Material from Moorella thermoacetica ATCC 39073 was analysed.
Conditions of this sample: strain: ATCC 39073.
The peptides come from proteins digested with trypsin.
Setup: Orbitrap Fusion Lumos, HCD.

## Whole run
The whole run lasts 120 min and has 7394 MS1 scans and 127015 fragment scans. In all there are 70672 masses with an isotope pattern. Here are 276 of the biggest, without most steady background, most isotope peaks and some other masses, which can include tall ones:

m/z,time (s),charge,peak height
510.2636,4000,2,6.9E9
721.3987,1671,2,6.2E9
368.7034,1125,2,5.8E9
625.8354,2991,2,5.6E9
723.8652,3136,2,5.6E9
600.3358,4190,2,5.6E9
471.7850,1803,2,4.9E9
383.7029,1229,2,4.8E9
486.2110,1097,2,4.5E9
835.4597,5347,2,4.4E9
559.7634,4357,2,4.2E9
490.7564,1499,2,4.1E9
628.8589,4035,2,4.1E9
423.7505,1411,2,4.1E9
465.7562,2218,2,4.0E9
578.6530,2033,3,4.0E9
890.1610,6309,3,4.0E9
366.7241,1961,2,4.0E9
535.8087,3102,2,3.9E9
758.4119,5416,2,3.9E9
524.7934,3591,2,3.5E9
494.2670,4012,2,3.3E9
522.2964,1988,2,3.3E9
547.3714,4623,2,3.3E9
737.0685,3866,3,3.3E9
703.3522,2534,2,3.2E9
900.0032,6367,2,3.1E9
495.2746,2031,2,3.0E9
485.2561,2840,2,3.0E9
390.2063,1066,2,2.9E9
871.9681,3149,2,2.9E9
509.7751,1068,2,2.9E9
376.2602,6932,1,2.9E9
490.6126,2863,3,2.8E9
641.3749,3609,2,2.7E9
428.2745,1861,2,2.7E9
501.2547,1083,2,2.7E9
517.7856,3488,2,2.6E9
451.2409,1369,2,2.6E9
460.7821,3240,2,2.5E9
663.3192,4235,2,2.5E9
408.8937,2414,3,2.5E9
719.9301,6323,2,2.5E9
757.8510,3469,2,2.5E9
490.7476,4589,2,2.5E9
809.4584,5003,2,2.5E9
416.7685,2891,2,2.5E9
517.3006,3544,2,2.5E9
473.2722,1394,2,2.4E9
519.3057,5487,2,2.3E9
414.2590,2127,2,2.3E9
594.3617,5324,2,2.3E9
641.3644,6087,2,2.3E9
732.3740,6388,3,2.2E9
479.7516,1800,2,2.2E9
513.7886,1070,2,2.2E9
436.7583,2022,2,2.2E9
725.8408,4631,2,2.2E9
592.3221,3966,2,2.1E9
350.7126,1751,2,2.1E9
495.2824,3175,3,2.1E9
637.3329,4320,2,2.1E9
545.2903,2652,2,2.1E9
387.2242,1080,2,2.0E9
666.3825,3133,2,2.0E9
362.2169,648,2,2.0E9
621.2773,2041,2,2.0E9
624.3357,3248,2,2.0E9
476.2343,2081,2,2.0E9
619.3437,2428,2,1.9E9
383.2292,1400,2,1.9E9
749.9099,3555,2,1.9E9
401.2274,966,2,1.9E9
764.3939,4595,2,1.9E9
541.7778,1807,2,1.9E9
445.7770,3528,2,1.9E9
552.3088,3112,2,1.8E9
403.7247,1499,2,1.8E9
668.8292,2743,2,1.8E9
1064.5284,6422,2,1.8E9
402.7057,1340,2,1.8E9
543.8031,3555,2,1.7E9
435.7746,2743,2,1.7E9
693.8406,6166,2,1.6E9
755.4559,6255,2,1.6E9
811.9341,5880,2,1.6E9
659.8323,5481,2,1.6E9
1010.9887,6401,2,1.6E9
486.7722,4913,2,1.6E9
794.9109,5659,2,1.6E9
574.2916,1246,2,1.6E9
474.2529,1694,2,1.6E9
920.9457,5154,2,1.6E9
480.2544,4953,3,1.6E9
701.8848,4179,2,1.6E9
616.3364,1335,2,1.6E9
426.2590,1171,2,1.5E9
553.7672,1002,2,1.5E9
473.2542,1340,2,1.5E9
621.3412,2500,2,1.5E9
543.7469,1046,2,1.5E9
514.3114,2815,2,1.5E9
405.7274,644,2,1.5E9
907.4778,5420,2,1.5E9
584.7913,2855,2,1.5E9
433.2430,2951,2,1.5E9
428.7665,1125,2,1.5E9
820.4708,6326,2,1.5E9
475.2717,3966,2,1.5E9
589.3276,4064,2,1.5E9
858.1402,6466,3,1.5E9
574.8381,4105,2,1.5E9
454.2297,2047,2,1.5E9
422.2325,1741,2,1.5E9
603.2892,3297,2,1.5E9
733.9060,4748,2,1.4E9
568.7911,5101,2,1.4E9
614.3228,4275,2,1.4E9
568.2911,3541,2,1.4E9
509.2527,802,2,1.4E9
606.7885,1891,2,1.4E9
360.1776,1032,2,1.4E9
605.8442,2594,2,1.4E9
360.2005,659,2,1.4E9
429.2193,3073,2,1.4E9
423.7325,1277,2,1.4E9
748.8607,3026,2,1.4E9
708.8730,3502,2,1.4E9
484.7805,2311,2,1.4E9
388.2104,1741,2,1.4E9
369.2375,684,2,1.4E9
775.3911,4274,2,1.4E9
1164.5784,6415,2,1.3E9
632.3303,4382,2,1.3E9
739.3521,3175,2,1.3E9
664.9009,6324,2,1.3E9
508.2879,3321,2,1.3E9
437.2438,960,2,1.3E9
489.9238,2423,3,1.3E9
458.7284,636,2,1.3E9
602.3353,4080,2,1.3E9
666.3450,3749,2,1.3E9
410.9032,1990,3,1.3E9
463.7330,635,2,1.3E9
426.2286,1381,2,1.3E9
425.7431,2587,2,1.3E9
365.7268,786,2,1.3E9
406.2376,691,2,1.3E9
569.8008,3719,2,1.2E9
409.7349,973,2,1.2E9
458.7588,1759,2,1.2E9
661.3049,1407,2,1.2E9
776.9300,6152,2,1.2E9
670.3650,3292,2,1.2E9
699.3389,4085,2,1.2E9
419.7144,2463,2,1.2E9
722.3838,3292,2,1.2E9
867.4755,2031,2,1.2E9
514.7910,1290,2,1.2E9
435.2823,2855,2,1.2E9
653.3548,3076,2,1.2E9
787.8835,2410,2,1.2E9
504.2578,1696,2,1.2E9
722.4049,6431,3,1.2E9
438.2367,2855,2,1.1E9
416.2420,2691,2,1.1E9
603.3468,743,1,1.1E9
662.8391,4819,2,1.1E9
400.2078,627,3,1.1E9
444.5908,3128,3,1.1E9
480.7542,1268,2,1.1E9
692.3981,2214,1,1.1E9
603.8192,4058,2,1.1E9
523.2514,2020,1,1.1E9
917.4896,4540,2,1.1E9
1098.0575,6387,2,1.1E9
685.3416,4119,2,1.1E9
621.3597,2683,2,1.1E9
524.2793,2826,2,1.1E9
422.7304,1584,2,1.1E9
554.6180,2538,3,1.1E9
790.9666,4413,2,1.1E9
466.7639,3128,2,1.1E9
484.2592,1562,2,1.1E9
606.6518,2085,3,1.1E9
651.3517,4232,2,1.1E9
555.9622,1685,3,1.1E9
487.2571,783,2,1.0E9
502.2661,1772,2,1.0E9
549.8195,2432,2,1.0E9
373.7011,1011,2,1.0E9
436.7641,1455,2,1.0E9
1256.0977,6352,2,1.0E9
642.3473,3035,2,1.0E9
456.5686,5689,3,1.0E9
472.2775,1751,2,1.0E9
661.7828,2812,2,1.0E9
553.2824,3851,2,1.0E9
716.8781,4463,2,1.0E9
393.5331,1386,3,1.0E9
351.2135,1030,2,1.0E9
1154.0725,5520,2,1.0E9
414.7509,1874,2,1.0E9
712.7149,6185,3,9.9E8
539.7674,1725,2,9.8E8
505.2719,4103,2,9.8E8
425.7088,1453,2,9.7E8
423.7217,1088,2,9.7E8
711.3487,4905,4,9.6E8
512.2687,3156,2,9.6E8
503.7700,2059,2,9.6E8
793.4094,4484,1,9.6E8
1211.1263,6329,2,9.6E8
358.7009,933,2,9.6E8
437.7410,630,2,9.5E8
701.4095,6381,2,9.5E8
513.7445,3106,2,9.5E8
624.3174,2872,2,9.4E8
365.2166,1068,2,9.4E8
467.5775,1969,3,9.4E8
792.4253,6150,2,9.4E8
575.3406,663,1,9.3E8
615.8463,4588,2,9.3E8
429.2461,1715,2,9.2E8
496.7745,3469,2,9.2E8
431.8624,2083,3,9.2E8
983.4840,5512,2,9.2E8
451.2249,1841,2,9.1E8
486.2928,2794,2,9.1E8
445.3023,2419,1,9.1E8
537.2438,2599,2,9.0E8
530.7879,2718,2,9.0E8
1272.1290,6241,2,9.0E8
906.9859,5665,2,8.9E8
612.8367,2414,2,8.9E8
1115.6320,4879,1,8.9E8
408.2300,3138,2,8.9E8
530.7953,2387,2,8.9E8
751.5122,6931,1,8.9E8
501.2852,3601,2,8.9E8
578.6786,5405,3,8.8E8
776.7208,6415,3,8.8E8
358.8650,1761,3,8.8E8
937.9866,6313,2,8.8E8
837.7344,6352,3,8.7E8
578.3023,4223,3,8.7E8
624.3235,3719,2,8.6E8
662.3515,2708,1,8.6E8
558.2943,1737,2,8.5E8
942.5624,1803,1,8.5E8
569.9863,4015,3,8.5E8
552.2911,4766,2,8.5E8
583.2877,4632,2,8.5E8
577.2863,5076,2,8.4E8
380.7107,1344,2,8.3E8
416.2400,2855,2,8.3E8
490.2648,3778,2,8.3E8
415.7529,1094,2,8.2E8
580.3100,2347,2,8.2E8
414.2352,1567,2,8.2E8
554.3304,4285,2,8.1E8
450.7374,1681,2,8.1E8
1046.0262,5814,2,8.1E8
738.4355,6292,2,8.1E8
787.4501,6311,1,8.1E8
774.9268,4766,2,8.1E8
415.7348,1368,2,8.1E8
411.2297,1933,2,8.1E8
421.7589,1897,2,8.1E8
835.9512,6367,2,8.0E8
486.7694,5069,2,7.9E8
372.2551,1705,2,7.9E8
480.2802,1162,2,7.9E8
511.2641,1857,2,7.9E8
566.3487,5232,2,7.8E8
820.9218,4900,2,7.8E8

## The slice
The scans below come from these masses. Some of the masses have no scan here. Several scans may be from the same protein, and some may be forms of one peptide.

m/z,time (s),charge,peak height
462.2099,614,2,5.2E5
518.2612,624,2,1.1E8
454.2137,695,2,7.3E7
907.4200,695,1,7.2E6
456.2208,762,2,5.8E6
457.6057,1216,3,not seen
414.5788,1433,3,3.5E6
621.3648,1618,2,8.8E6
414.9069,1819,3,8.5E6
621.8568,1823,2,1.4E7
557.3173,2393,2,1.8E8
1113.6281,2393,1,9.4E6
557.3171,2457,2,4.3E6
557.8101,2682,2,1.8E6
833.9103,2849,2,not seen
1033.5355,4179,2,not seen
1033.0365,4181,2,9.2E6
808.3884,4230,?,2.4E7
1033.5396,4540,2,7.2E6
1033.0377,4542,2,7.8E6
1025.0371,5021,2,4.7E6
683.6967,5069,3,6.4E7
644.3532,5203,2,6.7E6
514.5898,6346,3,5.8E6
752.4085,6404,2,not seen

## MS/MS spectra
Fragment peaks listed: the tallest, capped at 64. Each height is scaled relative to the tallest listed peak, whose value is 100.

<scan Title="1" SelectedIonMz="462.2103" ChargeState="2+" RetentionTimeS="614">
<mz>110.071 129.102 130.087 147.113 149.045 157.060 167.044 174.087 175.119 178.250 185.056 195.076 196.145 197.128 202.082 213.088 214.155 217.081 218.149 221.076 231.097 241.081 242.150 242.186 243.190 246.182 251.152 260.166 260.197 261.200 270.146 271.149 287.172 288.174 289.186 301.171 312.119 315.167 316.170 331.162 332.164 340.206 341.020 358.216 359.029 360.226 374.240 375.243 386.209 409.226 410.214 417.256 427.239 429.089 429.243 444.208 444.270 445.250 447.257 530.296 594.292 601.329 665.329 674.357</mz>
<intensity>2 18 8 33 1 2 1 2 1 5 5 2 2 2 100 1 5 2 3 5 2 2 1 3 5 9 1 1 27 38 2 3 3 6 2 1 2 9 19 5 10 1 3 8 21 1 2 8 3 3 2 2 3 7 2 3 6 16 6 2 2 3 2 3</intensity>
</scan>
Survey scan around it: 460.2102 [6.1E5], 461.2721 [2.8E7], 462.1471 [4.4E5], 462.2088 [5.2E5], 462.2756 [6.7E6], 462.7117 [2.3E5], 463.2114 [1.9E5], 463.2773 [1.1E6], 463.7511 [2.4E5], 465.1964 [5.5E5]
Matched peaks: 129.10 (y1-H2O) | 130.09 (y1-NH3) | 147.11 (y1) | 218.15 (y2) | 231.10 (a2) | 241.08 (b2-H2O) | 289.19 (y3) | 312.12 (b3-H2O) | 360.23 (y4) | 429.24 (y5-H2O) | 447.26 (y5) | 530.30 (y6-CH4SO) | 594.29 (y6) | 601.33 (y7-CH4SO) | 665.33 (y7)
Candidate: EEAM[Oxidation]SAAAK
Match confidence: probable, 90%
From: Amino acid/amide ABC transporter substrate-binding protein, HAAT family (Moth_2502, Q2RFK5)

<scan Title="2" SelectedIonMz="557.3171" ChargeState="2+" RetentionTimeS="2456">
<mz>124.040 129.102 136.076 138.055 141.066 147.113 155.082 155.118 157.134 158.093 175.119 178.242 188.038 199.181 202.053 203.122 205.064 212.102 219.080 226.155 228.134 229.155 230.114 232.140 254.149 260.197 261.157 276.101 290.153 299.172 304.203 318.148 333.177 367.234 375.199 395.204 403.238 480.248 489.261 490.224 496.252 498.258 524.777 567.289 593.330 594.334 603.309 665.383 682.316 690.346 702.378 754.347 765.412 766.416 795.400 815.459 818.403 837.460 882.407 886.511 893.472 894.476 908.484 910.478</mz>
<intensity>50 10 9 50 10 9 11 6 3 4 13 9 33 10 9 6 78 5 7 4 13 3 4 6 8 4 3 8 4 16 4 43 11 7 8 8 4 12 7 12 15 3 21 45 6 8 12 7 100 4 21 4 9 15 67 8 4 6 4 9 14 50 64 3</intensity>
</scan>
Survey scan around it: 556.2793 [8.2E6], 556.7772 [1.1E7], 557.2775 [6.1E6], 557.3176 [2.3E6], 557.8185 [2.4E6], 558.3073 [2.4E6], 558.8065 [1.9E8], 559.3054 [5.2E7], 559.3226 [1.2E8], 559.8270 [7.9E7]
Matched peaks: 129.10 (y1-H2O) | 147.11 (y1) | 228.13 (b2) | 261.16 (y3) | 299.17 (b3) | 375.20 (y4) | 490.22 (y5) | 603.31 (y6) | 702.38 (y7) | 815.46 (y8) | 893.47 (b9-NH3)
Candidate: INAIVLDNGGK
Match confidence: probable, 90%
From: Amino acid/amide ABC transporter substrate-binding protein, HAAT family (Moth_2502, Q2RFK5)
Another precursor seems to contribute: GM[Oxidation]LIDATYGR [z=2] - 175.12 (y1) | 205.06 (b2) | 232.14 (y2) | 318.15 (b3) | 395.20 (y3) | 496.25 (y4) | 567.29 (y5) | 682.32 (y6) | 795.40 (y7) | 908.48 (y8)

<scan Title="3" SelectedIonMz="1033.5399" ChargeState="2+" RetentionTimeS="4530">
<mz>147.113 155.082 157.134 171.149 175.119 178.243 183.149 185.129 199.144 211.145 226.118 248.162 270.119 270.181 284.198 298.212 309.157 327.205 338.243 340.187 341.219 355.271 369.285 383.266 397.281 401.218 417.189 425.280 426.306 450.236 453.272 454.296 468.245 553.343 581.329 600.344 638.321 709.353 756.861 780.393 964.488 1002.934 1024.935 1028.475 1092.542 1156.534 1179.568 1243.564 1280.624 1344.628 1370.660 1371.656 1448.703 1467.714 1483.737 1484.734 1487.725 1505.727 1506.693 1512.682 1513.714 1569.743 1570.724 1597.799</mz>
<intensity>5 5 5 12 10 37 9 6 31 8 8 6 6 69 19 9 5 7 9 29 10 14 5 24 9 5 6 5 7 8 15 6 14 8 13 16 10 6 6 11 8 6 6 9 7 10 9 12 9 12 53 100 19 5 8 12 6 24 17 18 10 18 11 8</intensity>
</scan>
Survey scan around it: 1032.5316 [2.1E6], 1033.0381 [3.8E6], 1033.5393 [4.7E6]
Matched peaks: 147.11 (y1) | 171.15 (a2) | 199.14 (b2) | 226.12 (GPA internal) | 248.16 (y2) | 270.18 (b3) | 284.20 (VAL internal) | 298.21 (ALL internal) | 355.27 (a4) | 383.27 (b4) | 397.28 (VALL internal) | 450.24 (y4) | 638.32 (y6) | 709.35 (y7) | 756.86 (y16++) | 780.39 (y8) | 1028.48 (y10) | 1092.54 (y12-CH4SO) | 1156.53 (y12) | 1179.57 (y13-CH4SO) | 1243.56 (y13) | 1280.62 (y14-CH4SO) | 1344.63 (y14) | 1448.70 (y16-CH4SO) | 1505.73 (y17-CH4SO) | 1512.68 (y16) | 1569.74 (y17) | 1597.80 (b18-H2O)
Candidate: VVALLGPATSGATM[Oxidation]AASTMATK picked at isotope +1
Match confidence: confident, 99%
From: Amino acid/amide ABC transporter substrate-binding protein, HAAT family (Moth_2502, Q2RFK5)

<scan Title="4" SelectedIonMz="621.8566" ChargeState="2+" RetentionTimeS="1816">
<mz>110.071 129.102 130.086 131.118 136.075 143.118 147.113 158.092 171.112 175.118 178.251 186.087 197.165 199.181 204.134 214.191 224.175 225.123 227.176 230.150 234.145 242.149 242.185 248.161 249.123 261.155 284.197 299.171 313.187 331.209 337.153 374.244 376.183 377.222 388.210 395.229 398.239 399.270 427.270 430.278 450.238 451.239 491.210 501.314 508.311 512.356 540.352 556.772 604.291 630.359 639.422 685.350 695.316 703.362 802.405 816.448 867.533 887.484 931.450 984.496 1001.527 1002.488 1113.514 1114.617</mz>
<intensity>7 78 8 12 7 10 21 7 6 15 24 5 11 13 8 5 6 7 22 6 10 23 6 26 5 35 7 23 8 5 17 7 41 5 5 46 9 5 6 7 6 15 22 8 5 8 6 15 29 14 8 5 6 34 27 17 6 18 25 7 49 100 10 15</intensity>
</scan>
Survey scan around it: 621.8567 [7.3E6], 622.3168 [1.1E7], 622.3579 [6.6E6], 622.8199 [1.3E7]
Matched peaks: 129.10 (y1-H2O) | 130.09 (y1-NH3) | 147.11 (y1) | 204.13 (y2) | 214.19 (a2) | 224.18 (b2-H2O) | 242.19 (b2) | 261.16 (y3) | 284.20 (AIV internal) | 299.17 (INA internal) | 376.18 (y4) | 398.24 (NAIV internal) | 399.27 (a4) | 427.27 (b4) | 491.21 (y5) | 512.36 (a5) | 540.35 (b5) | 604.29 (y6) | 639.42 (b6) | 685.35 (y7-H2O) | 703.36 (y7) | 816.45 (y8) | 867.53 (b8) | 887.48 (y9) | 984.50 (y10-NH3) | 1001.53 (y10) | 1114.62 (y11)
Candidate: KINAIVLDN[Deamidated]GGK
Match confidence: confident, 99%
From: Amino acid/amide ABC transporter substrate-binding protein, HAAT family (Moth_2502, Q2RFK5)

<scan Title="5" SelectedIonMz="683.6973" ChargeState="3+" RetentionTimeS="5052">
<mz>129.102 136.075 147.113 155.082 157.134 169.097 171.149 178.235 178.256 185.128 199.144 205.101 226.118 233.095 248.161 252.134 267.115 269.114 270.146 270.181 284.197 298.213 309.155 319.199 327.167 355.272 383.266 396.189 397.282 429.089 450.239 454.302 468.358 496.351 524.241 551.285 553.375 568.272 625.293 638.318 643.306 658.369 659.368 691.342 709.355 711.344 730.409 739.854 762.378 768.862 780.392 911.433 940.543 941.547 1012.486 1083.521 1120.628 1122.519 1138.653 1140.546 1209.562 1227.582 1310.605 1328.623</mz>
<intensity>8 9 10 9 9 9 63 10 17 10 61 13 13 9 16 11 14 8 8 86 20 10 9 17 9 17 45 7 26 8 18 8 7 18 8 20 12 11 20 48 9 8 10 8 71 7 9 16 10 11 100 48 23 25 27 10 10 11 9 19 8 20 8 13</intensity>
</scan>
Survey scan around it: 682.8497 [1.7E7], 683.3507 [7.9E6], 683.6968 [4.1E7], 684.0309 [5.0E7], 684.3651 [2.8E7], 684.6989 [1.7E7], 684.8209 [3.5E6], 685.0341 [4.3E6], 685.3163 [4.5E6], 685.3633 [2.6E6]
Matched peaks: 129.10 (y1-H2O) | 147.11 (y1) | 155.08 (GP internal) | 157.13 (AL-CO internal) | 169.10 (PA internal) | 171.15 (a2) | 185.13 (AL internal) | 199.14 (b2) | 205.10 (TM-CO internal) | 226.12 (GPA internal) | 233.10 (TM internal) | 248.16 (y2) | 252.13 (PAT-H2O internal) | 270.15 (PAT internal) | 270.18 (b3) | 284.20 (VAL internal) | 298.21 (ALL internal) | 319.20 (y3) | 327.17 (GPAT internal) | 355.27 (a4) | 383.27 (b4) | 397.28 (VALL internal) | 450.24 (y4) | 468.36 (a5) | 496.35 (b5) | 551.29 (y5) | 553.38 (b6) | 638.32 (y6) | 691.34 (y7-H2O) | 709.36 (y7) | 739.85 (y16-H2O++) | 762.38 (y8-H2O) | 768.86 (y17-NH3++) | 780.39 (y8) | 911.43 (y9) | 1012.49 (y10) | 1083.52 (y11) | 1120.63 (b13-H2O) | 1122.52 (y12-H2O) | 1138.65 (b13) | 1140.55 (y12) | 1209.56 (y13-H2O) | 1227.58 (y13) | 1310.61 (y14-H2O) | 1328.62 (y14)
Candidate: VVALLGPATSGATMAASTMATK
Match confidence: confident, 99%
From: Amino acid/amide ABC transporter substrate-binding protein, HAAT family (Moth_2502, Q2RFK5)

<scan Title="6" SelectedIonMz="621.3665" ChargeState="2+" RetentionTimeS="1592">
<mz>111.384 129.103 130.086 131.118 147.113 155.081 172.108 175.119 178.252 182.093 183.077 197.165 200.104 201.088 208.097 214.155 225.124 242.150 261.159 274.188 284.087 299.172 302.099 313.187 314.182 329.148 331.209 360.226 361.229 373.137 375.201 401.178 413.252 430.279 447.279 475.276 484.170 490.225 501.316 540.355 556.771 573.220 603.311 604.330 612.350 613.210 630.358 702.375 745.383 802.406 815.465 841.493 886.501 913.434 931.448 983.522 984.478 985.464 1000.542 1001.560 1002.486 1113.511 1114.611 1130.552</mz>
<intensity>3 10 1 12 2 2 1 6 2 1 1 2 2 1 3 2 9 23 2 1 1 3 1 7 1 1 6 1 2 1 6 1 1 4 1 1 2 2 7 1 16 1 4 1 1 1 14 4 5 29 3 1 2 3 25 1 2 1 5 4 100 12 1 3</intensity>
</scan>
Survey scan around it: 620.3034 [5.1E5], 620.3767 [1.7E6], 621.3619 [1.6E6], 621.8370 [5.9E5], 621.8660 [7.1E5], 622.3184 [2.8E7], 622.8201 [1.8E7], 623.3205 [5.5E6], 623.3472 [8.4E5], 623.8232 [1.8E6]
Relative to scan 4, this peptide measures about 0.98 Da lighter. Recurring here: that scan's b5, y1 and y3. Shifted by that mass: scan 4's y4 to 375.20, y5 to 490.23, y6 to 603.31, y7 to 702.38, y8 to 815.47.
Matched peaks: 129.10 (y1-H2O) | 130.09 (y1-NH3) | 147.11 (y1) | 261.16 (y3) | 375.20 (y4) | 490.23 (y5) | 540.36 (b5) | 603.31 (y6) | 612.35 (prec-H2O++) | 702.38 (y7) | 815.47 (y8) | 886.50 (y9) | 983.52 (y10-NH3) | 1000.54 (y10)
Candidate: KINAIVLDNGGK
Match confidence: probable, 90%
From: Amino acid/amide ABC transporter substrate-binding protein, HAAT family (Moth_2502, Q2RFK5)
Another precursor seems to contribute: IQAEGDEAVGVR [z=2] - 175.12 (y1) | 242.15 (b2) | 274.19 (y2) | 313.19 (b3) | 331.21 (y3) | 430.28 (y4) | 501.32 (y5) | 630.36 (y6) | 745.38 (y7) | 802.41 (y8) | 913.43 (b9) | 931.45 (y9) | 1002.49 (y10) | 1130.55 (y11)

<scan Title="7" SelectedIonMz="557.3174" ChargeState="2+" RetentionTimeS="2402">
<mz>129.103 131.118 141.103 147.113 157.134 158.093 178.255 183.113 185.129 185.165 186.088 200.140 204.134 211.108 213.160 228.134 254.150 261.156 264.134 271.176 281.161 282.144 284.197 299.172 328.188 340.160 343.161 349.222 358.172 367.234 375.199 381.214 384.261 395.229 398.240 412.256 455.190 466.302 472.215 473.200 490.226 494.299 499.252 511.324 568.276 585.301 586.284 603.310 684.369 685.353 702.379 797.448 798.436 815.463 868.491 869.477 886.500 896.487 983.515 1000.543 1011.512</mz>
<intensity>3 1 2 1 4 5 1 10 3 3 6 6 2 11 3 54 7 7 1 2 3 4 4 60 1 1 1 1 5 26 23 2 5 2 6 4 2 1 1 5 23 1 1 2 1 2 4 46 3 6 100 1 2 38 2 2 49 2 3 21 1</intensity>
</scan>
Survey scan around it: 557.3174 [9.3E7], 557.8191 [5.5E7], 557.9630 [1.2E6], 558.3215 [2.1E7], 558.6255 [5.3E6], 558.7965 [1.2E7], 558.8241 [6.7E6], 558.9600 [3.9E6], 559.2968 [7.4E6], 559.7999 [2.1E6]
Same precursor as scan 2. Shared peaks include scan 2's b3, y1, y3, y4, y5, y6, y7 and y8.
Matched peaks: 129.10 (y1-H2O) | 147.11 (y1) | 157.13 (AI-CO internal) | 158.09 (NA-CO internal) | 185.13 (AI internal) | 185.17 (IV-CO internal) | 186.09 (NA internal) | 200.14 (a2) | 204.13 (y2) | 211.11 (b2-NH3) | 213.16 (IV internal) | 228.13 (b2) | 261.16 (y3) | 271.18 (a3) | 281.16 (b3-H2O) | 282.14 (b3-NH3) | 284.20 (AIV internal) | 299.17 (b3) | 328.19 (VLD internal) | 343.16 (LDN internal) | 358.17 (y4-NH3) | 375.20 (y4) | 384.26 (a4) | 395.23 (b4-NH3) | 398.24 (NAIV internal) | 412.26 (b4) | 472.22 (y5-H2O) | 473.20 (y5-NH3) | 490.23 (y5) | 494.30 (b5-NH3) | 511.32 (b5) | 585.30 (y6-H2O) | 586.28 (y6-NH3) | 603.31 (y6) | 684.37 (y7-H2O) | 685.35 (y7-NH3) | 702.38 (y7) | 797.45 (y8-H2O) | 798.44 (y8-NH3) | 815.46 (y8) | 868.49 (y9-H2O) | 869.48 (y9-NH3) | 886.50 (y9) | 983.52 (y10-NH3) | 1000.54 (y10)
Candidate: INAIVLDNGGK
Match confidence: confident, 99%
From: Amino acid/amide ABC transporter substrate-binding protein, HAAT family (Moth_2502, Q2RFK5)

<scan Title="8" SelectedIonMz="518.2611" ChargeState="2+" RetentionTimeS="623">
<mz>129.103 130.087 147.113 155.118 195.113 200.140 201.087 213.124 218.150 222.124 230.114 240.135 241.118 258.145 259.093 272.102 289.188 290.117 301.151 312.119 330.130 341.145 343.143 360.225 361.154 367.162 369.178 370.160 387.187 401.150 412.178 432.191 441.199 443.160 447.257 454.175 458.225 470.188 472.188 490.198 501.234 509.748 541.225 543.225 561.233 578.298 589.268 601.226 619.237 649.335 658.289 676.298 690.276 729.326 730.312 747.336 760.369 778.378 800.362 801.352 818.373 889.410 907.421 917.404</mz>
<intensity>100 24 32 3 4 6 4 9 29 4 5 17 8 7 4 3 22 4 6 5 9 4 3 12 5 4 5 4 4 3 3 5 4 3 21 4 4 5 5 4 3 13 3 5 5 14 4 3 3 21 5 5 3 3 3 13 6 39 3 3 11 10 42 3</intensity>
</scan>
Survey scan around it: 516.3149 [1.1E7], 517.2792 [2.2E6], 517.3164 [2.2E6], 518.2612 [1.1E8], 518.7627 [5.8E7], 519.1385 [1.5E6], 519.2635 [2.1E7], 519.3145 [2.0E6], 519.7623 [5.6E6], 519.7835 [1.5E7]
Relative to scan 1, the neutral mass is about 112.10 Da heavier. The peaks in common include that scan's y1, y2, y3, y4 and y5.
Matched peaks: 129.10 (y1-H2O) | 130.09 (y1-NH3) | 147.11 (y1) | 200.14 (y2-H2O) | 201.09 (EA internal) | 218.15 (y2) | 230.11 (SAA internal) | 240.14 (b2-H2O) | 241.12 (b2-NH3) | 258.15 (b2) | 259.09 (EE internal) | 289.19 (y3) | 290.12 (AMS internal) | 301.15 (SAAA internal) | 312.12 (EEA-H2O internal) | 330.13 (EEA internal) | 360.23 (y4) | 361.15 (AMSA internal) | 369.18 (b3-H2O) | 370.16 (b3-NH3) | 387.19 (b3) | 441.20 (b4-NH3) | 447.26 (y5) | 458.23 (b4) | 509.75 (prec-NH3++) | 578.30 (y6) | 589.27 (b5) | 649.34 (y7) | 658.29 (b6-H2O) | 676.30 (b6) | 729.33 (b7-H2O) | 730.31 (b7-NH3) | 747.34 (b7) | 760.37 (y8-H2O) | 778.38 (y8) | 800.36 (b8-H2O) | 801.35 (b8-NH3) | 818.37 (b8) | 889.41 (b9) | 907.42 (y9)
Candidate: KEEAMSAAAK
Match confidence: confident, 99%
From: Amino acid/amide ABC transporter substrate-binding protein, HAAT family (Moth_2502, Q2RFK5)

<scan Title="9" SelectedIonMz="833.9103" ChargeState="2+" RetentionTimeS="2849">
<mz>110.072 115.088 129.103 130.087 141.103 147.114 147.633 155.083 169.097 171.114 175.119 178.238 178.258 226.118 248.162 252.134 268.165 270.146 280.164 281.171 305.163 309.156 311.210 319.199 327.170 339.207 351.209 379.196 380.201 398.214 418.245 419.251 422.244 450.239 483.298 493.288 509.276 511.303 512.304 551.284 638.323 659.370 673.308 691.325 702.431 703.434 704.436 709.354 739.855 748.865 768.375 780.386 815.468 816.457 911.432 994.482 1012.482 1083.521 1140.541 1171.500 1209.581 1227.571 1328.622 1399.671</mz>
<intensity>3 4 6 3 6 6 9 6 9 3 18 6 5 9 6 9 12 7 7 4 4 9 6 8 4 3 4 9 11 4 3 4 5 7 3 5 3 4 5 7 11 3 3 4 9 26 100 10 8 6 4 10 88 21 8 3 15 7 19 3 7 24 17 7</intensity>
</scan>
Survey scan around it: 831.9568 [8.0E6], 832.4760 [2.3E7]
Compared with scan 5, the neutral mass is about 382.26 Da lighter. Shared peaks include scan 5's y7, y8, y9, y10, y11, y12, y13 and y14. Moved by the same mass: that scan's b6 to 171.11 (b2 here).
Matched peaks: 129.10 (y1-H2O) | 130.09 (y1-NH3) | 147.11 (y1) | 171.11 (b2) | 226.12 (GPA internal) | 248.16 (y2) | 252.13 (PAT-H2O internal) | 268.17 (b3) | 270.15 (PAT internal) | 311.21 (a4) | 319.20 (y3) | 327.17 (GPAT internal) | 339.21 (b4) | 422.24 (b5-H2O) | 450.24 (y4) | 509.28 (b6-H2O) | 551.28 (y5) | 638.32 (y6) | 691.33 (y15-H2O++) | 709.35 (y7) | 739.86 (y16-H2O++) | 748.87 (y16++) | 768.38 (y17-H2O++) | 780.39 (y8) | 911.43 (y9) | 994.48 (y10-H2O) | 1012.48 (y10) | 1083.52 (y11) | 1140.54 (y12) | 1209.58 (y13-H2O) | 1227.57 (y13) | 1328.62 (y14) | 1399.67 (y15)
Candidate: LGPATSGATMAASTMATK
Match confidence: confident, 99%
From: Amino acid/amide ABC transporter substrate-binding protein, HAAT family (Moth_2502, Q2RFK5)

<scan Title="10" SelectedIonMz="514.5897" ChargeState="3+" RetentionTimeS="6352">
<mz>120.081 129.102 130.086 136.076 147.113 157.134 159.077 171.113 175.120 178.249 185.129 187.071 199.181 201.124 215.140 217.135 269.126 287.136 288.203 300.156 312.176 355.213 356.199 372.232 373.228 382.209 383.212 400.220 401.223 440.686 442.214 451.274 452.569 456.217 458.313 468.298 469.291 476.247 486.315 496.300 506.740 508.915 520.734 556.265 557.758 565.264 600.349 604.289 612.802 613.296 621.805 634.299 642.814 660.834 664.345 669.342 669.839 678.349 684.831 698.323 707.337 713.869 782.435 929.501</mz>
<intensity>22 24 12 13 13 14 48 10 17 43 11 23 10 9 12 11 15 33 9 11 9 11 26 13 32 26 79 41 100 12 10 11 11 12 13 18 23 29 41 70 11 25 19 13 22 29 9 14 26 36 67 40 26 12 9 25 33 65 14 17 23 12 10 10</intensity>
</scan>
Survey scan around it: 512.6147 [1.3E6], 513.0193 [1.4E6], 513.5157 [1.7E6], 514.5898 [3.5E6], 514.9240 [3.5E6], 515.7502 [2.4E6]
Matched peaks: none made
Candidate: none found

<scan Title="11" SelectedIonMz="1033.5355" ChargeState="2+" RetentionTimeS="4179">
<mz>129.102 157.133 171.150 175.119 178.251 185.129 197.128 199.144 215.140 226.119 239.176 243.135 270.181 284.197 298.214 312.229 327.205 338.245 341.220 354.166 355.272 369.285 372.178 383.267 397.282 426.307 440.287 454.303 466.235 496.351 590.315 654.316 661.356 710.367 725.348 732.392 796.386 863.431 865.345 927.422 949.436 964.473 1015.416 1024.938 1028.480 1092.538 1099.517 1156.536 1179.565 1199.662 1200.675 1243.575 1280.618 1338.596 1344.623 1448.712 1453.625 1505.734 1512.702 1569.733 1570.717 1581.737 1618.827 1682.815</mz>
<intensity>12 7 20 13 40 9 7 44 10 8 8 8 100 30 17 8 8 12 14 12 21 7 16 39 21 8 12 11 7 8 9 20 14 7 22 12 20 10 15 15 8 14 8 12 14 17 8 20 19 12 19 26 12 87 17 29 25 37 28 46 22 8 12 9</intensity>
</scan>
Matched peaks: 129.10 (y1-H2O) | 171.15 (a2) | 199.14 (b2) | 226.12 (GPA internal) | 270.18 (b3) | 284.20 (VAL internal) | 298.21 (ALL internal) | 355.27 (a4) | 383.27 (b4) | 397.28 (VALL internal) | 466.24 (y4) | 496.35 (b5) | 590.32 (y6-CH4SO) | 654.32 (y6) | 661.36 (y7-CH4SO) | 725.35 (y7) | 732.39 (y8-CH4SO) | 796.39 (y8) | 863.43 (y9-CH4SO) | 927.42 (y9) | 1028.48 (y10) | 1092.54 (y12-CH4SO) | 1099.52 (y11) | 1156.54 (y12) | 1179.57 (y13-CH4SO) | 1243.58 (y13) | 1280.62 (y14-CH4SO) | 1344.62 (y14) | 1448.71 (y16-CH4SO) | 1505.73 (y17-CH4SO) | 1512.70 (y16) | 1569.73 (y17) | 1618.83 (y18-CH4SO) | 1682.82 (y18)
Candidate: VVALLGPATSGATMAASTM[Oxidation]ATK picked at isotope +1
Match confidence: confident, 99%
From: Amino acid/amide ABC transporter substrate-binding protein, HAAT family (Moth_2502, Q2RFK5)

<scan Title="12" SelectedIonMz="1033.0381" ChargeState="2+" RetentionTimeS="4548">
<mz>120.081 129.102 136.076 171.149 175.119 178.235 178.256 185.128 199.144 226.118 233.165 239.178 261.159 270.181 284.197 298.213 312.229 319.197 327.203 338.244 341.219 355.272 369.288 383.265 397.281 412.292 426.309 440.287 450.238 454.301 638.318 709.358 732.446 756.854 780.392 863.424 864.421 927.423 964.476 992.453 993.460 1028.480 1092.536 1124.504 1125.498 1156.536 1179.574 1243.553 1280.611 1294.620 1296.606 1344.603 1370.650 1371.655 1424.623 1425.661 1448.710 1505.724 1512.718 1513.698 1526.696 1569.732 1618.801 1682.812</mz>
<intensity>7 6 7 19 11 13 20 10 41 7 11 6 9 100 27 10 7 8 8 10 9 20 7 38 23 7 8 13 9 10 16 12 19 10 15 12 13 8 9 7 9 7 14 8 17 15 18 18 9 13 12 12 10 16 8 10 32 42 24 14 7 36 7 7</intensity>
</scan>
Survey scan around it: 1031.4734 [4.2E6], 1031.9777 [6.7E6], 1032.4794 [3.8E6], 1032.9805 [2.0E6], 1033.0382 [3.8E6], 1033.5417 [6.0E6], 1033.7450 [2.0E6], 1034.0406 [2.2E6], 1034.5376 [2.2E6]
Against scan 5, the neutral mass is about 15.99 Da heavier. Recurring here: scan 5's b2, b3, b4, y3, y4, y6, y7 and y8. Moved by the same mass: that scan's y9 to 927.42, y10 to 1028.48, y12 to 1156.54, y13 to 1243.55, y14 to 1344.60.
Matched peaks: 129.10 (y1-H2O) | 171.15 (a2) | 185.13 (AL internal) | 199.14 (b2) | 226.12 (GPA internal) | 270.18 (b3) | 284.20 (VAL internal) | 298.21 (ALL internal) | 319.20 (y3) | 355.27 (a4) | 383.27 (b4) | 397.28 (VALL internal) | 450.24 (y4) | 638.32 (y6) | 709.36 (y7) | 756.85 (y16++) | 780.39 (y8) | 863.42 (y9-CH4SO) | 864.42 (y9-CH4SO 13C) | 927.42 (y9) | 964.48 (y10-CH4SO) | 1028.48 (y10) | 1092.54 (y12-CH4SO) | 1156.54 (y12) | 1179.57 (y13-CH4SO) | 1243.55 (y13) | 1280.61 (y14-CH4SO) | 1344.60 (y14) | 1448.71 (y16-CH4SO) | 1505.72 (y17-CH4SO) | 1512.72 (y16) | 1569.73 (y17) | 1618.80 (y18-CH4SO) | 1682.81 (y18)
Candidate: VVALLGPATSGATM[Oxidation]AASTMATK
Match confidence: confident, 99%
From: Amino acid/amide ABC transporter substrate-binding protein, HAAT family (Moth_2502, Q2RFK5)

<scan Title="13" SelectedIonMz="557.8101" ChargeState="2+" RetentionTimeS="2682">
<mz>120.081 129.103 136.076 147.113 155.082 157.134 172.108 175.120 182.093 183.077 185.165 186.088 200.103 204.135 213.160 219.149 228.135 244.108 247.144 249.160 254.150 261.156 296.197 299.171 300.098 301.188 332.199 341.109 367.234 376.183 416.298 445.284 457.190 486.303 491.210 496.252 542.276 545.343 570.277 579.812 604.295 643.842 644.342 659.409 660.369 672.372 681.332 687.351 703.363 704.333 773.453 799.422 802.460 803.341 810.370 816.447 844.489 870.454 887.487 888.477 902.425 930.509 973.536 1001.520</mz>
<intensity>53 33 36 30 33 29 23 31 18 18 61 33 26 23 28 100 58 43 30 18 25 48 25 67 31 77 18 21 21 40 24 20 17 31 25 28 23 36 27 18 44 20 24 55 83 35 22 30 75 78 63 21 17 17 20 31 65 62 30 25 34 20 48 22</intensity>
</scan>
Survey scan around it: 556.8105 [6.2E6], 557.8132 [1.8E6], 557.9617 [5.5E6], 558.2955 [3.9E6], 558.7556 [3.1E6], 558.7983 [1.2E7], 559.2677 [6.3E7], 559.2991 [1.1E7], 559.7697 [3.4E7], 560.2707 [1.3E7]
Against scan 7, this peptide measures about 0.99 Da heavier. The peaks in common include scan 7's b2, b3, y1, y2 and y3. Shifted by that mass: scan 7's y4 to 376.18, y5 to 491.21, y6 to 604.30, y7 to 703.36, y8 to 816.45.
Matched peaks: 129.10 (y1-H2O) | 147.11 (y1) | 204.14 (y2) | 228.14 (b2) | 261.16 (y3) | 299.17 (b3) | 376.18 (y4) | 491.21 (y5) | 604.30 (y6) | 703.36 (y7) | 799.42 (y8-NH3) | 816.45 (y8) | 870.45 (y9-NH3) | 887.49 (y9) | 1001.52 (y10)
Candidate: INAIVLDN[Deamidated]GGK
Match confidence: confident, 99%
From: Amino acid/amide ABC transporter substrate-binding protein, HAAT family (Moth_2502, Q2RFK5)

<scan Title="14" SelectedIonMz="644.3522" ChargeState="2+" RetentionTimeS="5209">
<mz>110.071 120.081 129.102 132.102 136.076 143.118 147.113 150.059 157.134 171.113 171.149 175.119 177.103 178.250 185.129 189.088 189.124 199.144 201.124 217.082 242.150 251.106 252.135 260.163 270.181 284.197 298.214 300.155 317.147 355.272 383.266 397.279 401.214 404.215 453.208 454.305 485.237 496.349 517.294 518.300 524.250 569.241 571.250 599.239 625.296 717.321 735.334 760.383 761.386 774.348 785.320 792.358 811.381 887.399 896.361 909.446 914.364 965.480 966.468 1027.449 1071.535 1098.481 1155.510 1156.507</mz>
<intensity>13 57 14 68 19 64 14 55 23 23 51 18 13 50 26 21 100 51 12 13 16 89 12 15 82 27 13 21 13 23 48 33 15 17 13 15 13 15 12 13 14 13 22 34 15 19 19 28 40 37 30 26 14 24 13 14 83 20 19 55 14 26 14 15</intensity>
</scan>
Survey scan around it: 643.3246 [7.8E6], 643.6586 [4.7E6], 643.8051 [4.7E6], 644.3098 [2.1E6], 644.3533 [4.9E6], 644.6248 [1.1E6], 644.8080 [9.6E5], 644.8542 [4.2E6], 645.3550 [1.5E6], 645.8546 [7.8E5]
Against scan 5, the neutral mass is about 761.38 Da lighter. Shared peaks include scan 5's b2, b3, b4 and b5. Moved by the same mass: that scan's y9 to 150.06 (y1 here), y10 to 251.11 (y2 here).
Matched peaks: 150.06 (y1) | 171.15 (a2) | 199.14 (b2) | 251.11 (y2) | 270.18 (b3) | 284.20 (VAL internal) | 298.21 (ALL internal) | 317.15 (ATSG internal) | 355.27 (a4) | 383.27 (b4) | 397.28 (VALL internal) | 485.24 (PATSGA internal) | 496.35 (b5) | 717.32 (y8-H2O) | 735.33 (y8) | 774.35 (y9-H2O) | 792.36 (y9)
Candidate: VVALLGPATSGATM
Match confidence: confident, 99%
From: Amino acid/amide ABC transporter substrate-binding protein, HAAT family (Moth_2502, Q2RFK5)

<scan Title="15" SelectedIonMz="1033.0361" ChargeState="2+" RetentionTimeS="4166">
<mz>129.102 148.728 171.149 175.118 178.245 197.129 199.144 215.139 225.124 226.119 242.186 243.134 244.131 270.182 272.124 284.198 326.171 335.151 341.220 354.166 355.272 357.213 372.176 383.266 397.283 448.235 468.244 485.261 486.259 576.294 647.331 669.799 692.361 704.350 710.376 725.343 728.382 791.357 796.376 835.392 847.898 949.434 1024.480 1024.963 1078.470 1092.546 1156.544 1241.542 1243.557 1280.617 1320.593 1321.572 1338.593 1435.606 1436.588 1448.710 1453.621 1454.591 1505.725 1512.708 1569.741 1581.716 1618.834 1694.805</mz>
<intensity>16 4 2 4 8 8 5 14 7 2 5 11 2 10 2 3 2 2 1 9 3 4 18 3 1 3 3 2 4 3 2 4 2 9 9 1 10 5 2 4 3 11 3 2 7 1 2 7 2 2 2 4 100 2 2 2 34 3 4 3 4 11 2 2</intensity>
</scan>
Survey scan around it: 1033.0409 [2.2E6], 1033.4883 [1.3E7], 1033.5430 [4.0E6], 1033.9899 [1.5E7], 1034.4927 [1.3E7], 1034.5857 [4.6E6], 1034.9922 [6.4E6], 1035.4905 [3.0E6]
Same precursor as scan 12, but 6 min earlier. A modification may sit on another residue here, which would move the fragments between the two sites. The peaks in common include that scan's b2, b3, b4, y12, y13, y16 and y17.
Matched peaks: 129.10 (y1-H2O) | 171.15 (a2) | 199.14 (b2) | 242.19 (a3) | 270.18 (b3) | 355.27 (a4) | 383.27 (b4) | 725.34 (y7) | 796.38 (y8) | 1156.54 (y12) | 1243.56 (y13) | 1280.62 (y14-CH4SO) | 1448.71 (y16-CH4SO) | 1505.73 (y17-CH4SO) | 1512.71 (y16) | 1569.74 (y17)
Candidate: VVALLGPATSGATMAASTM[Oxidation]ATK
Match confidence: probable, 85%
From: Amino acid/amide ABC transporter substrate-binding protein, HAAT family (Moth_2502, Q2RFK5)

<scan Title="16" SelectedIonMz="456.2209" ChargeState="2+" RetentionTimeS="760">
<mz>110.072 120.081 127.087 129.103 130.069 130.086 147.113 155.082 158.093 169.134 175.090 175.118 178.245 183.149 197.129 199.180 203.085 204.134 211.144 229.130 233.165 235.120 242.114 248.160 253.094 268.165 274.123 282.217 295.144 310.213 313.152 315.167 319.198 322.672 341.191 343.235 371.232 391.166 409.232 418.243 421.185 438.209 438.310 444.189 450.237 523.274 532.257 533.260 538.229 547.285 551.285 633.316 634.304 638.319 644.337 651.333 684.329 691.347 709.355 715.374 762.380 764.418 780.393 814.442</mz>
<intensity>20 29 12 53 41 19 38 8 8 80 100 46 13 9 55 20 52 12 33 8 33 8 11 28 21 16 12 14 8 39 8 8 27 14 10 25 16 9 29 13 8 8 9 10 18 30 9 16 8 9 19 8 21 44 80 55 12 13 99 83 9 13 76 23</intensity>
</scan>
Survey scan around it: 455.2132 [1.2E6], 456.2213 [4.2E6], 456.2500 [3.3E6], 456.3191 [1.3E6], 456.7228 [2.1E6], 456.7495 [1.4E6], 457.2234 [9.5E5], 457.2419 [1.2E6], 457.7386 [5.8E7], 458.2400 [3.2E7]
Against scan 9, the neutral mass is about 755.38 Da lighter. Recurring here: that scan's y1, y2, y3, y4, y5, y6, y7 and y8.
Matched peaks: 129.10 (y1-H2O) | 130.09 (y1-NH3) | 147.11 (y1) | 175.09 (a2) | 203.09 (b2) | 248.16 (y2) | 274.12 (b3) | 319.20 (y3) | 391.17 (ASTM internal) | 444.19 (b5-H2O) | 450.24 (y4) | 551.29 (y5) | 638.32 (y6) | 691.35 (y7-H2O) | 709.36 (y7) | 762.38 (y8-H2O) | 780.39 (y8)
Candidate: MAASTMATK
Match confidence: confident, 99%
From: Amino acid/amide ABC transporter substrate-binding protein, HAAT family (Moth_2502, Q2RFK5)

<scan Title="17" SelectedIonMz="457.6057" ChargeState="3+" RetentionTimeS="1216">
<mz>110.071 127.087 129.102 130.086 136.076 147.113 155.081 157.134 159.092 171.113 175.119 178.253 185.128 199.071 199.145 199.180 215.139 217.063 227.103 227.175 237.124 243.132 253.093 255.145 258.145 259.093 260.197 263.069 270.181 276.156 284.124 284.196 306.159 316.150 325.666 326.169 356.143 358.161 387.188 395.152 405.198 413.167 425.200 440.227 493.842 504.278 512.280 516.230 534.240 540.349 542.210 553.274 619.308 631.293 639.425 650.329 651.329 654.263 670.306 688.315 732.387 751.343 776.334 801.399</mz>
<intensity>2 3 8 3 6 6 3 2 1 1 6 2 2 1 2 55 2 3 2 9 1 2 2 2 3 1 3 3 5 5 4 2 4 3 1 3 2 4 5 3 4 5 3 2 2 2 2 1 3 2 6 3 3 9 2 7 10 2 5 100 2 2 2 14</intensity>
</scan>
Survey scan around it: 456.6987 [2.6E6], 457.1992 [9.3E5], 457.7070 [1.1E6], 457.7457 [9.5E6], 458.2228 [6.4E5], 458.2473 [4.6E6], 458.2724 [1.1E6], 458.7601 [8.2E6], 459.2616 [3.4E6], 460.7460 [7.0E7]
Matched peaks: 129.10 (y1-H2O) | 130.09 (y1-NH3) | 147.11 (y1) | 504.28 (y5) | 540.35 (b5) | 619.31 (y6) | 639.43 (b6) | 732.39 (y7)
Candidate: KINAIVLDN[Deamidated]GGKK
Match confidence: possible, 40%
From: Amino acid/amide ABC transporter substrate-binding protein, HAAT family (Moth_2502, Q2RFK5), if the peptide is right

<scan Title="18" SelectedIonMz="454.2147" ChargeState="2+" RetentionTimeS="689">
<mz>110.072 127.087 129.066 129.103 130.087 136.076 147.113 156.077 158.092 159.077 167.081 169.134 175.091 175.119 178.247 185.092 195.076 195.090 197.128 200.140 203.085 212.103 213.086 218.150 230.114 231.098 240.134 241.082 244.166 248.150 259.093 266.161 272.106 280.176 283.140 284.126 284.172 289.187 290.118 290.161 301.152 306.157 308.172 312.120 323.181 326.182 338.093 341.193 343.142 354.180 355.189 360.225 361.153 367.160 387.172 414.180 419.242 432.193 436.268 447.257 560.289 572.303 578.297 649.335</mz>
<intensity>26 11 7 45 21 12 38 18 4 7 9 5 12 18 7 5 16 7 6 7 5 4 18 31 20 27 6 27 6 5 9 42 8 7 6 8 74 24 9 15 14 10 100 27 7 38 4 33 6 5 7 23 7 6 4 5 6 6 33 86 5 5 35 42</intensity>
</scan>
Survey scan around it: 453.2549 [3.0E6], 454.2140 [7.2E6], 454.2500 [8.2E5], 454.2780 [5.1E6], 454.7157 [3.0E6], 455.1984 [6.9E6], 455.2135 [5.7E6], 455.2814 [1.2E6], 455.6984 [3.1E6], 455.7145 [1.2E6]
Against scan 1, this peptide measures about 15.99 Da lighter. Recurring here: that scan's y1, y2, y3, y4 and y5. Shifted by that mass: that scan's y6 to 578.30, y7 to 649.34.
Matched peaks: 129.10 (y1-H2O) | 130.09 (y1-NH3) | 147.11 (y1) | 200.14 (y2-H2O) | 212.10 (SAA-H2O internal) | 218.15 (y2) | 230.11 (SAA internal) | 231.10 (a2) | 241.08 (b2-H2O) | 259.09 (b2) | 272.11 (AMS-H2O internal) | 289.19 (y3) | 290.12 (AMS internal) | 301.15 (SAAA internal) | 312.12 (b3-H2O) | 360.23 (y4) | 361.15 (AMSA internal) | 447.26 (y5) | 560.29 (y6-H2O) | 578.30 (y6) | 649.34 (y7)
Candidate: EEAMSAAAK
Match confidence: confident, 99%
From: Amino acid/amide ABC transporter substrate-binding protein, HAAT family (Moth_2502, Q2RFK5)

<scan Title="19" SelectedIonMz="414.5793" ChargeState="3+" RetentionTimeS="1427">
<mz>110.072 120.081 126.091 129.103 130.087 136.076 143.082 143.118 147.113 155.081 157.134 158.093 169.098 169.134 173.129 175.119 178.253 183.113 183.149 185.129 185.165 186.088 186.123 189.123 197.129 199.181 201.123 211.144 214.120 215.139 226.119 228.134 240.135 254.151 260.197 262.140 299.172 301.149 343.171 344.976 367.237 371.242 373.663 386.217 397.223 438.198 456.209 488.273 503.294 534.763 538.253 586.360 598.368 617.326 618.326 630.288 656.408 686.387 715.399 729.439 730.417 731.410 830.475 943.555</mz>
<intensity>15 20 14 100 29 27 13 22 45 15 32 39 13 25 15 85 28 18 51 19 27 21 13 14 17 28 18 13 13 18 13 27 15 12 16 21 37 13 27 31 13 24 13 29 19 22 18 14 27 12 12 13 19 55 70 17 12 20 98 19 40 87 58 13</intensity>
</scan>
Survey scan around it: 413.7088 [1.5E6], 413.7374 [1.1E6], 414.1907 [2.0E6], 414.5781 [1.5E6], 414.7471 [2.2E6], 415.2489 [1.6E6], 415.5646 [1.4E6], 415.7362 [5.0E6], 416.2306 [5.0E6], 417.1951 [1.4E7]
Relative to scan 7, this peptide measures about 128.10 Da heavier. Recurring here: that scan's b2, b3 and y1. Shifted by that mass: that scan's y4 to 503.29 (y5 here), y5 to 618.33 (y6 here), y6 to 731.41 (y7 here), y7 to 830.48 (y8 here), y8 to 943.56 (y9 here).
Matched peaks: 129.10 (y1-H2O) | 130.09 (y1-NH3) | 147.11 (y1) | 228.13 (b2) | 299.17 (b3) | 301.15 (y6-NH3++) | 371.24 (y4-H2O) | 503.29 (y5) | 618.33 (y6) | 731.41 (y7) | 830.48 (y8) | 943.56 (y9)
Candidate: INAIVLDNGGKK
Match confidence: confident, 99%
From: Amino acid/amide ABC transporter substrate-binding protein, HAAT family (Moth_2502, Q2RFK5)

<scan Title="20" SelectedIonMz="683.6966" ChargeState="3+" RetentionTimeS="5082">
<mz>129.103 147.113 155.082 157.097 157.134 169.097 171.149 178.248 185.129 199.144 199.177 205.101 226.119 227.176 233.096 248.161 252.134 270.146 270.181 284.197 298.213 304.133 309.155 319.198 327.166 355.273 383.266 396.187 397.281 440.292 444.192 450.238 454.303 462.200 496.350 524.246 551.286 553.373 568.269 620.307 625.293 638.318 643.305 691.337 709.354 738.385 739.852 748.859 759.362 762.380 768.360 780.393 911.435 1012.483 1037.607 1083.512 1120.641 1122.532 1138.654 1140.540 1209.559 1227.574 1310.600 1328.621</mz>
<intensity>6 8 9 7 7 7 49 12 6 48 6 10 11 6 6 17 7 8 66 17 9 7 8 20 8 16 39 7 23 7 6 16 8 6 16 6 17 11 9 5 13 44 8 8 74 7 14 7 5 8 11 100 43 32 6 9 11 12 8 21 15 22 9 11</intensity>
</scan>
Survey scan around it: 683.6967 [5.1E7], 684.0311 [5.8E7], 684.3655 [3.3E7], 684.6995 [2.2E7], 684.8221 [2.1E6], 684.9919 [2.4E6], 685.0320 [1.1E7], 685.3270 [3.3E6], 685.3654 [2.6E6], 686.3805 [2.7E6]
Same precursor as scan 5 and at about the same time. Recurring here: scan 5's y7, y8, y9, y10, y11, y12, y13 and y14.
Matched peaks: 129.10 (y1-H2O) | 147.11 (y1) | 155.08 (GP internal) | 157.13 (AL-CO internal) | 169.10 (PA internal) | 171.15 (a2) | 185.13 (AL internal) | 199.14 (b2) | 205.10 (TM-CO internal) | 226.12 (GPA internal) | 227.18 (LL internal) | 233.10 (TM internal) | 248.16 (y2) | 252.13 (PAT-H2O internal) | 270.15 (PAT internal) | 270.18 (b3) | 284.20 (VAL internal) | 298.21 (ALL internal) | 304.13 (ATM internal) | 319.20 (y3) | 327.17 (GPAT internal) | 355.27 (a4) | 383.27 (b4) | 397.28 (VALL internal) | 450.24 (y4) | 496.35 (b5) | 551.29 (y5) | 553.37 (b6) | 620.31 (y6-H2O) | 638.32 (y6) | 709.35 (y7) | 739.85 (y16-H2O++) | 748.86 (y16++) | 762.38 (y8-H2O) | 768.36 (y17-H2O++) | 780.39 (y8) | 911.44 (y9) | 1012.48 (y10) | 1037.61 (b12) | 1083.51 (y11) | 1120.64 (b13-H2O) | 1122.53 (y12-H2O) | 1138.65 (b13) | 1140.54 (y12) | 1209.56 (y13-H2O) | 1227.57 (y13) | 1310.60 (y14-H2O) | 1328.62 (y14)
Candidate: VVALLGPATSGATMAASTMATK
Match confidence: confident, 99%
From: Amino acid/amide ABC transporter substrate-binding protein, HAAT family (Moth_2502, Q2RFK5)

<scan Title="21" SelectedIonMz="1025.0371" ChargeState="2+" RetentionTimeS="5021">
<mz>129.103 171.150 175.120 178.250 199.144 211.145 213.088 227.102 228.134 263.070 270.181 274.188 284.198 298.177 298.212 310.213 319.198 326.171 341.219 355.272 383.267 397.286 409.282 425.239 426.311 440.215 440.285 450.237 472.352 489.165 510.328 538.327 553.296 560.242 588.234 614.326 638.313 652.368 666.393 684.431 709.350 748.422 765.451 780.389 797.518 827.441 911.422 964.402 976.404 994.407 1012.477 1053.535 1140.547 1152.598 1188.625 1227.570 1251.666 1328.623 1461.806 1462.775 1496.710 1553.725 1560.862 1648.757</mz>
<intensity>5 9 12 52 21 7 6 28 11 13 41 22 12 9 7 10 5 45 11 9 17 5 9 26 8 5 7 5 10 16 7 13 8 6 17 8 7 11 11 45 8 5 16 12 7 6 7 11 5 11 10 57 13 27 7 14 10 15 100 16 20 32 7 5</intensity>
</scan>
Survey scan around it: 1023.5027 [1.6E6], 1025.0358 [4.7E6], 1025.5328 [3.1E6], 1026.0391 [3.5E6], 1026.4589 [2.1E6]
Same neutral mass as scan 20, at another charge. The peaks in common include that scan's y6, y7, y8, y9, y10, y12, y13 and y14.
Matched peaks: 129.10 (y1-H2O) | 171.15 (a2) | 199.14 (b2) | 270.18 (b3) | 284.20 (VAL internal) | 298.21 (ALL internal) | 319.20 (y3) | 355.27 (a4) | 383.27 (b4) | 450.24 (y4) | 638.31 (y6) | 709.35 (y7) | 780.39 (y8) | 911.42 (y9) | 1012.48 (y10) | 1140.55 (y12) | 1227.57 (y13) | 1251.67 (b14-H2O) | 1328.62 (y14) | 1496.71 (y16) | 1553.73 (y17)
Candidate: VVALLGPATSGATMAASTMATK
Match confidence: possible, 55%
Competing matches: VVALLGPATSGATMAAATM[Oxidation]ATK (possible, 40%)
From: Amino acid/amide ABC transporter substrate-binding protein, HAAT family (Moth_2502, Q2RFK5), if the peptide is right

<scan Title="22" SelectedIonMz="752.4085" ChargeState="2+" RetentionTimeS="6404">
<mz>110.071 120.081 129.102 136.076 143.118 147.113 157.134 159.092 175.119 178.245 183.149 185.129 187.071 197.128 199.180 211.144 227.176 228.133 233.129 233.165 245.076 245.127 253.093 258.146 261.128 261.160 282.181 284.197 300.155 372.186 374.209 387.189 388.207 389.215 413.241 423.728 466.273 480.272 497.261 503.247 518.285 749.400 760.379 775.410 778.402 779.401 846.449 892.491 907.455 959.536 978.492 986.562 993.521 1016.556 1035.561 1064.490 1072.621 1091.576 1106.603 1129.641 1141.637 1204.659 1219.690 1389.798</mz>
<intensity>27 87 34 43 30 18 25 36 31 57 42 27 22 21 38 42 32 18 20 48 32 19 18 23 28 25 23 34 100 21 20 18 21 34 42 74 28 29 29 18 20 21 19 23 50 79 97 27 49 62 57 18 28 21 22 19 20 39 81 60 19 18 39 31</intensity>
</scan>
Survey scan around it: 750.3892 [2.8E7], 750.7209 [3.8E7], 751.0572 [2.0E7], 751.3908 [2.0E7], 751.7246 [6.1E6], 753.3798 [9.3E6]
Matched peaks: 120.08 (immonium F) | 129.10 (y1-H2O) | 147.11 (y1) | 187.07 (b2) | 258.15 (y2-NH3) | 300.16 (b3) | 372.19 (y3-NH3) | 389.22 (y3) | 413.24 (b4) | 760.38 (y6) | 907.46 (y7) | 978.49 (y8) | 1091.58 (y9) | 1204.66 (y10)
Candidate: DAILLAFEEINQK
Match confidence: confident, 99%
From: Amino acid/amide ABC transporter substrate-binding protein, HAAT family (Moth_2502, Q2RFK5)

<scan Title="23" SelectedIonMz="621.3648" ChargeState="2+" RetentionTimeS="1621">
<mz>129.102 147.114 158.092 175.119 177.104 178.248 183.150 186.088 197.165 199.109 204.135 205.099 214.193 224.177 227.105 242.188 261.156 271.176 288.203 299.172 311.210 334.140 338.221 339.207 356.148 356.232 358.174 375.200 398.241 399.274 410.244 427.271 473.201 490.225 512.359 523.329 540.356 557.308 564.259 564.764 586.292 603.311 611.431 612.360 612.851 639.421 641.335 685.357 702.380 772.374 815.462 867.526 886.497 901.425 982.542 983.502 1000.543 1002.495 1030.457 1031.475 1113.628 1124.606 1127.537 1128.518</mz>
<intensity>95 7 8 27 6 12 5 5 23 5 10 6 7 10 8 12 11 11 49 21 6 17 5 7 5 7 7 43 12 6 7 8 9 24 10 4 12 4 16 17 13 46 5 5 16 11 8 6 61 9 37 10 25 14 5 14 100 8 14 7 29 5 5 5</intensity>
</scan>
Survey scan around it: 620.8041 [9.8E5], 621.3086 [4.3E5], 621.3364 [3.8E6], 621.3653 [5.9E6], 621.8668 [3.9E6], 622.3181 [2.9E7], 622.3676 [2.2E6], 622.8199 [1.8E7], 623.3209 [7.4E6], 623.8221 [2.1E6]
The same precursor as scan 6 and at about the same time. Recurring here: scan 6's y3, y4, y5, y6, y7, y8, y9 and y10.
Matched peaks: 129.10 (y1-H2O) | 147.11 (y1) | 158.09 (NA-CO internal) | 186.09 (NA internal) | 204.14 (y2) | 214.19 (a2) | 224.18 (b2-H2O) | 242.19 (b2) | 261.16 (y3) | 299.17 (INA internal) | 311.21 (b6-H2O++) | 338.22 (b3-H2O) | 339.21 (b3-NH3) | 356.23 (b3) | 358.17 (y4-NH3) | 375.20 (y4) | 398.24 (NAIV internal) | 399.27 (a4) | 410.24 (b4-NH3) | 427.27 (b4) | 473.20 (y5-NH3) | 490.23 (y5) | 512.36 (a5) | 523.33 (b5-NH3) | 540.36 (b5) | 586.29 (y6-NH3) | 603.31 (y6) | 612.36 (prec-H2O++) | 612.85 (prec-NH3++) | 639.42 (b6) | 685.36 (y7-NH3) | 702.38 (y7) | 815.46 (y8) | 867.53 (b8) | 886.50 (y9) | 982.54 (y10-H2O) | 983.50 (y10-NH3) | 1000.54 (y10) | 1113.63 (y11)
Candidate: KINAIVLDNGGK
Match confidence: confident, 99%
From: Amino acid/amide ABC transporter substrate-binding protein, HAAT family (Moth_2502, Q2RFK5)

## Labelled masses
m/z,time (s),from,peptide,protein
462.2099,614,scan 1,EEAM[Oxidation]SAAAK,"Amino acid/amide ABC transporter substrate-binding protein, HAAT family (Q2RFK5)"
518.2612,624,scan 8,KEEAMSAAAK,"Amino acid/amide ABC transporter substrate-binding protein, HAAT family (Q2RFK5)"
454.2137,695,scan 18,EEAMSAAAK,"Amino acid/amide ABC transporter substrate-binding protein, HAAT family (Q2RFK5)"
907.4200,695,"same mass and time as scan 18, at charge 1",EEAMSAAAK,"Amino acid/amide ABC transporter substrate-binding protein, HAAT family (Q2RFK5)"
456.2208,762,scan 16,MAASTMATK,"Amino acid/amide ABC transporter substrate-binding protein, HAAT family (Q2RFK5)"
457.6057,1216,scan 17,KINAIVLDN[Deamidated]GGKK (only a guess),"Amino acid/amide ABC transporter substrate-binding protein, HAAT family (Q2RFK5), if the peptide is right"
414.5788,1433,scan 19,INAIVLDNGGKK,"Amino acid/amide ABC transporter substrate-binding protein, HAAT family (Q2RFK5)"
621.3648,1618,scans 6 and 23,KINAIVLDNGGK,"Amino acid/amide ABC transporter substrate-binding protein, HAAT family (Q2RFK5)"
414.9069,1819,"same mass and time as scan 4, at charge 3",KINAIVLDN[Deamidated]GGK,"Amino acid/amide ABC transporter substrate-binding protein, HAAT family (Q2RFK5)"
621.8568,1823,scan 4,KINAIVLDN[Deamidated]GGK,"Amino acid/amide ABC transporter substrate-binding protein, HAAT family (Q2RFK5)"
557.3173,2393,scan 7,INAIVLDNGGK,"Amino acid/amide ABC transporter substrate-binding protein, HAAT family (Q2RFK5)"
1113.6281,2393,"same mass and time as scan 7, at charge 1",INAIVLDNGGK,"Amino acid/amide ABC transporter substrate-binding protein, HAAT family (Q2RFK5)"
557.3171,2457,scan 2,INAIVLDNGGK,"Amino acid/amide ABC transporter substrate-binding protein, HAAT family (Q2RFK5)"
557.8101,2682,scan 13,INAIVLDN[Deamidated]GGK,"Amino acid/amide ABC transporter substrate-binding protein, HAAT family (Q2RFK5)"
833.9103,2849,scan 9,LGPATSGATMAASTMATK,"Amino acid/amide ABC transporter substrate-binding protein, HAAT family (Q2RFK5)"
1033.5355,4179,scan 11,VVALLGPATSGATMAASTM[Oxidation]ATK picked at isotope +1,"Amino acid/amide ABC transporter substrate-binding protein, HAAT family (Q2RFK5)"
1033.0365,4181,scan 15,VVALLGPATSGATMAASTM[Oxidation]ATK,"Amino acid/amide ABC transporter substrate-binding protein, HAAT family (Q2RFK5)"
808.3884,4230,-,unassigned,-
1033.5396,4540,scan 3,VVALLGPATSGATM[Oxidation]AASTMATK picked at isotope +1,"Amino acid/amide ABC transporter substrate-binding protein, HAAT family (Q2RFK5)"
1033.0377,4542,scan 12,VVALLGPATSGATM[Oxidation]AASTMATK,"Amino acid/amide ABC transporter substrate-binding protein, HAAT family (Q2RFK5)"
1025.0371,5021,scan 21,VVALLGPATSGATMAASTMATK (uncertain),"Amino acid/amide ABC transporter substrate-binding protein, HAAT family (Q2RFK5), if the peptide is right"
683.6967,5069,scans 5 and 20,VVALLGPATSGATMAASTMATK,"Amino acid/amide ABC transporter substrate-binding protein, HAAT family (Q2RFK5)"
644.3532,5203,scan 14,VVALLGPATSGATM,"Amino acid/amide ABC transporter substrate-binding protein, HAAT family (Q2RFK5)"
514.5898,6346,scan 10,unassigned,-
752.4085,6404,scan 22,DAILLAFEEINQK,"Amino acid/amide ABC transporter substrate-binding protein, HAAT family (Q2RFK5)"

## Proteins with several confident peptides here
- Scans 1, 2, 3, 4, 5, 6, 7, 8, 9, 11, 12, 13, 14, 15, 16, 18, 19, 20, 22 and 23: 10 peptides of Amino acid/amide ABC transporter substrate-binding protein, HAAT family (Moth_2502, Q2RFK5). These scans cover residues 63-75, 83-104 and 111-132 of its 399 residues. Scans 17 and 21 may belong here too.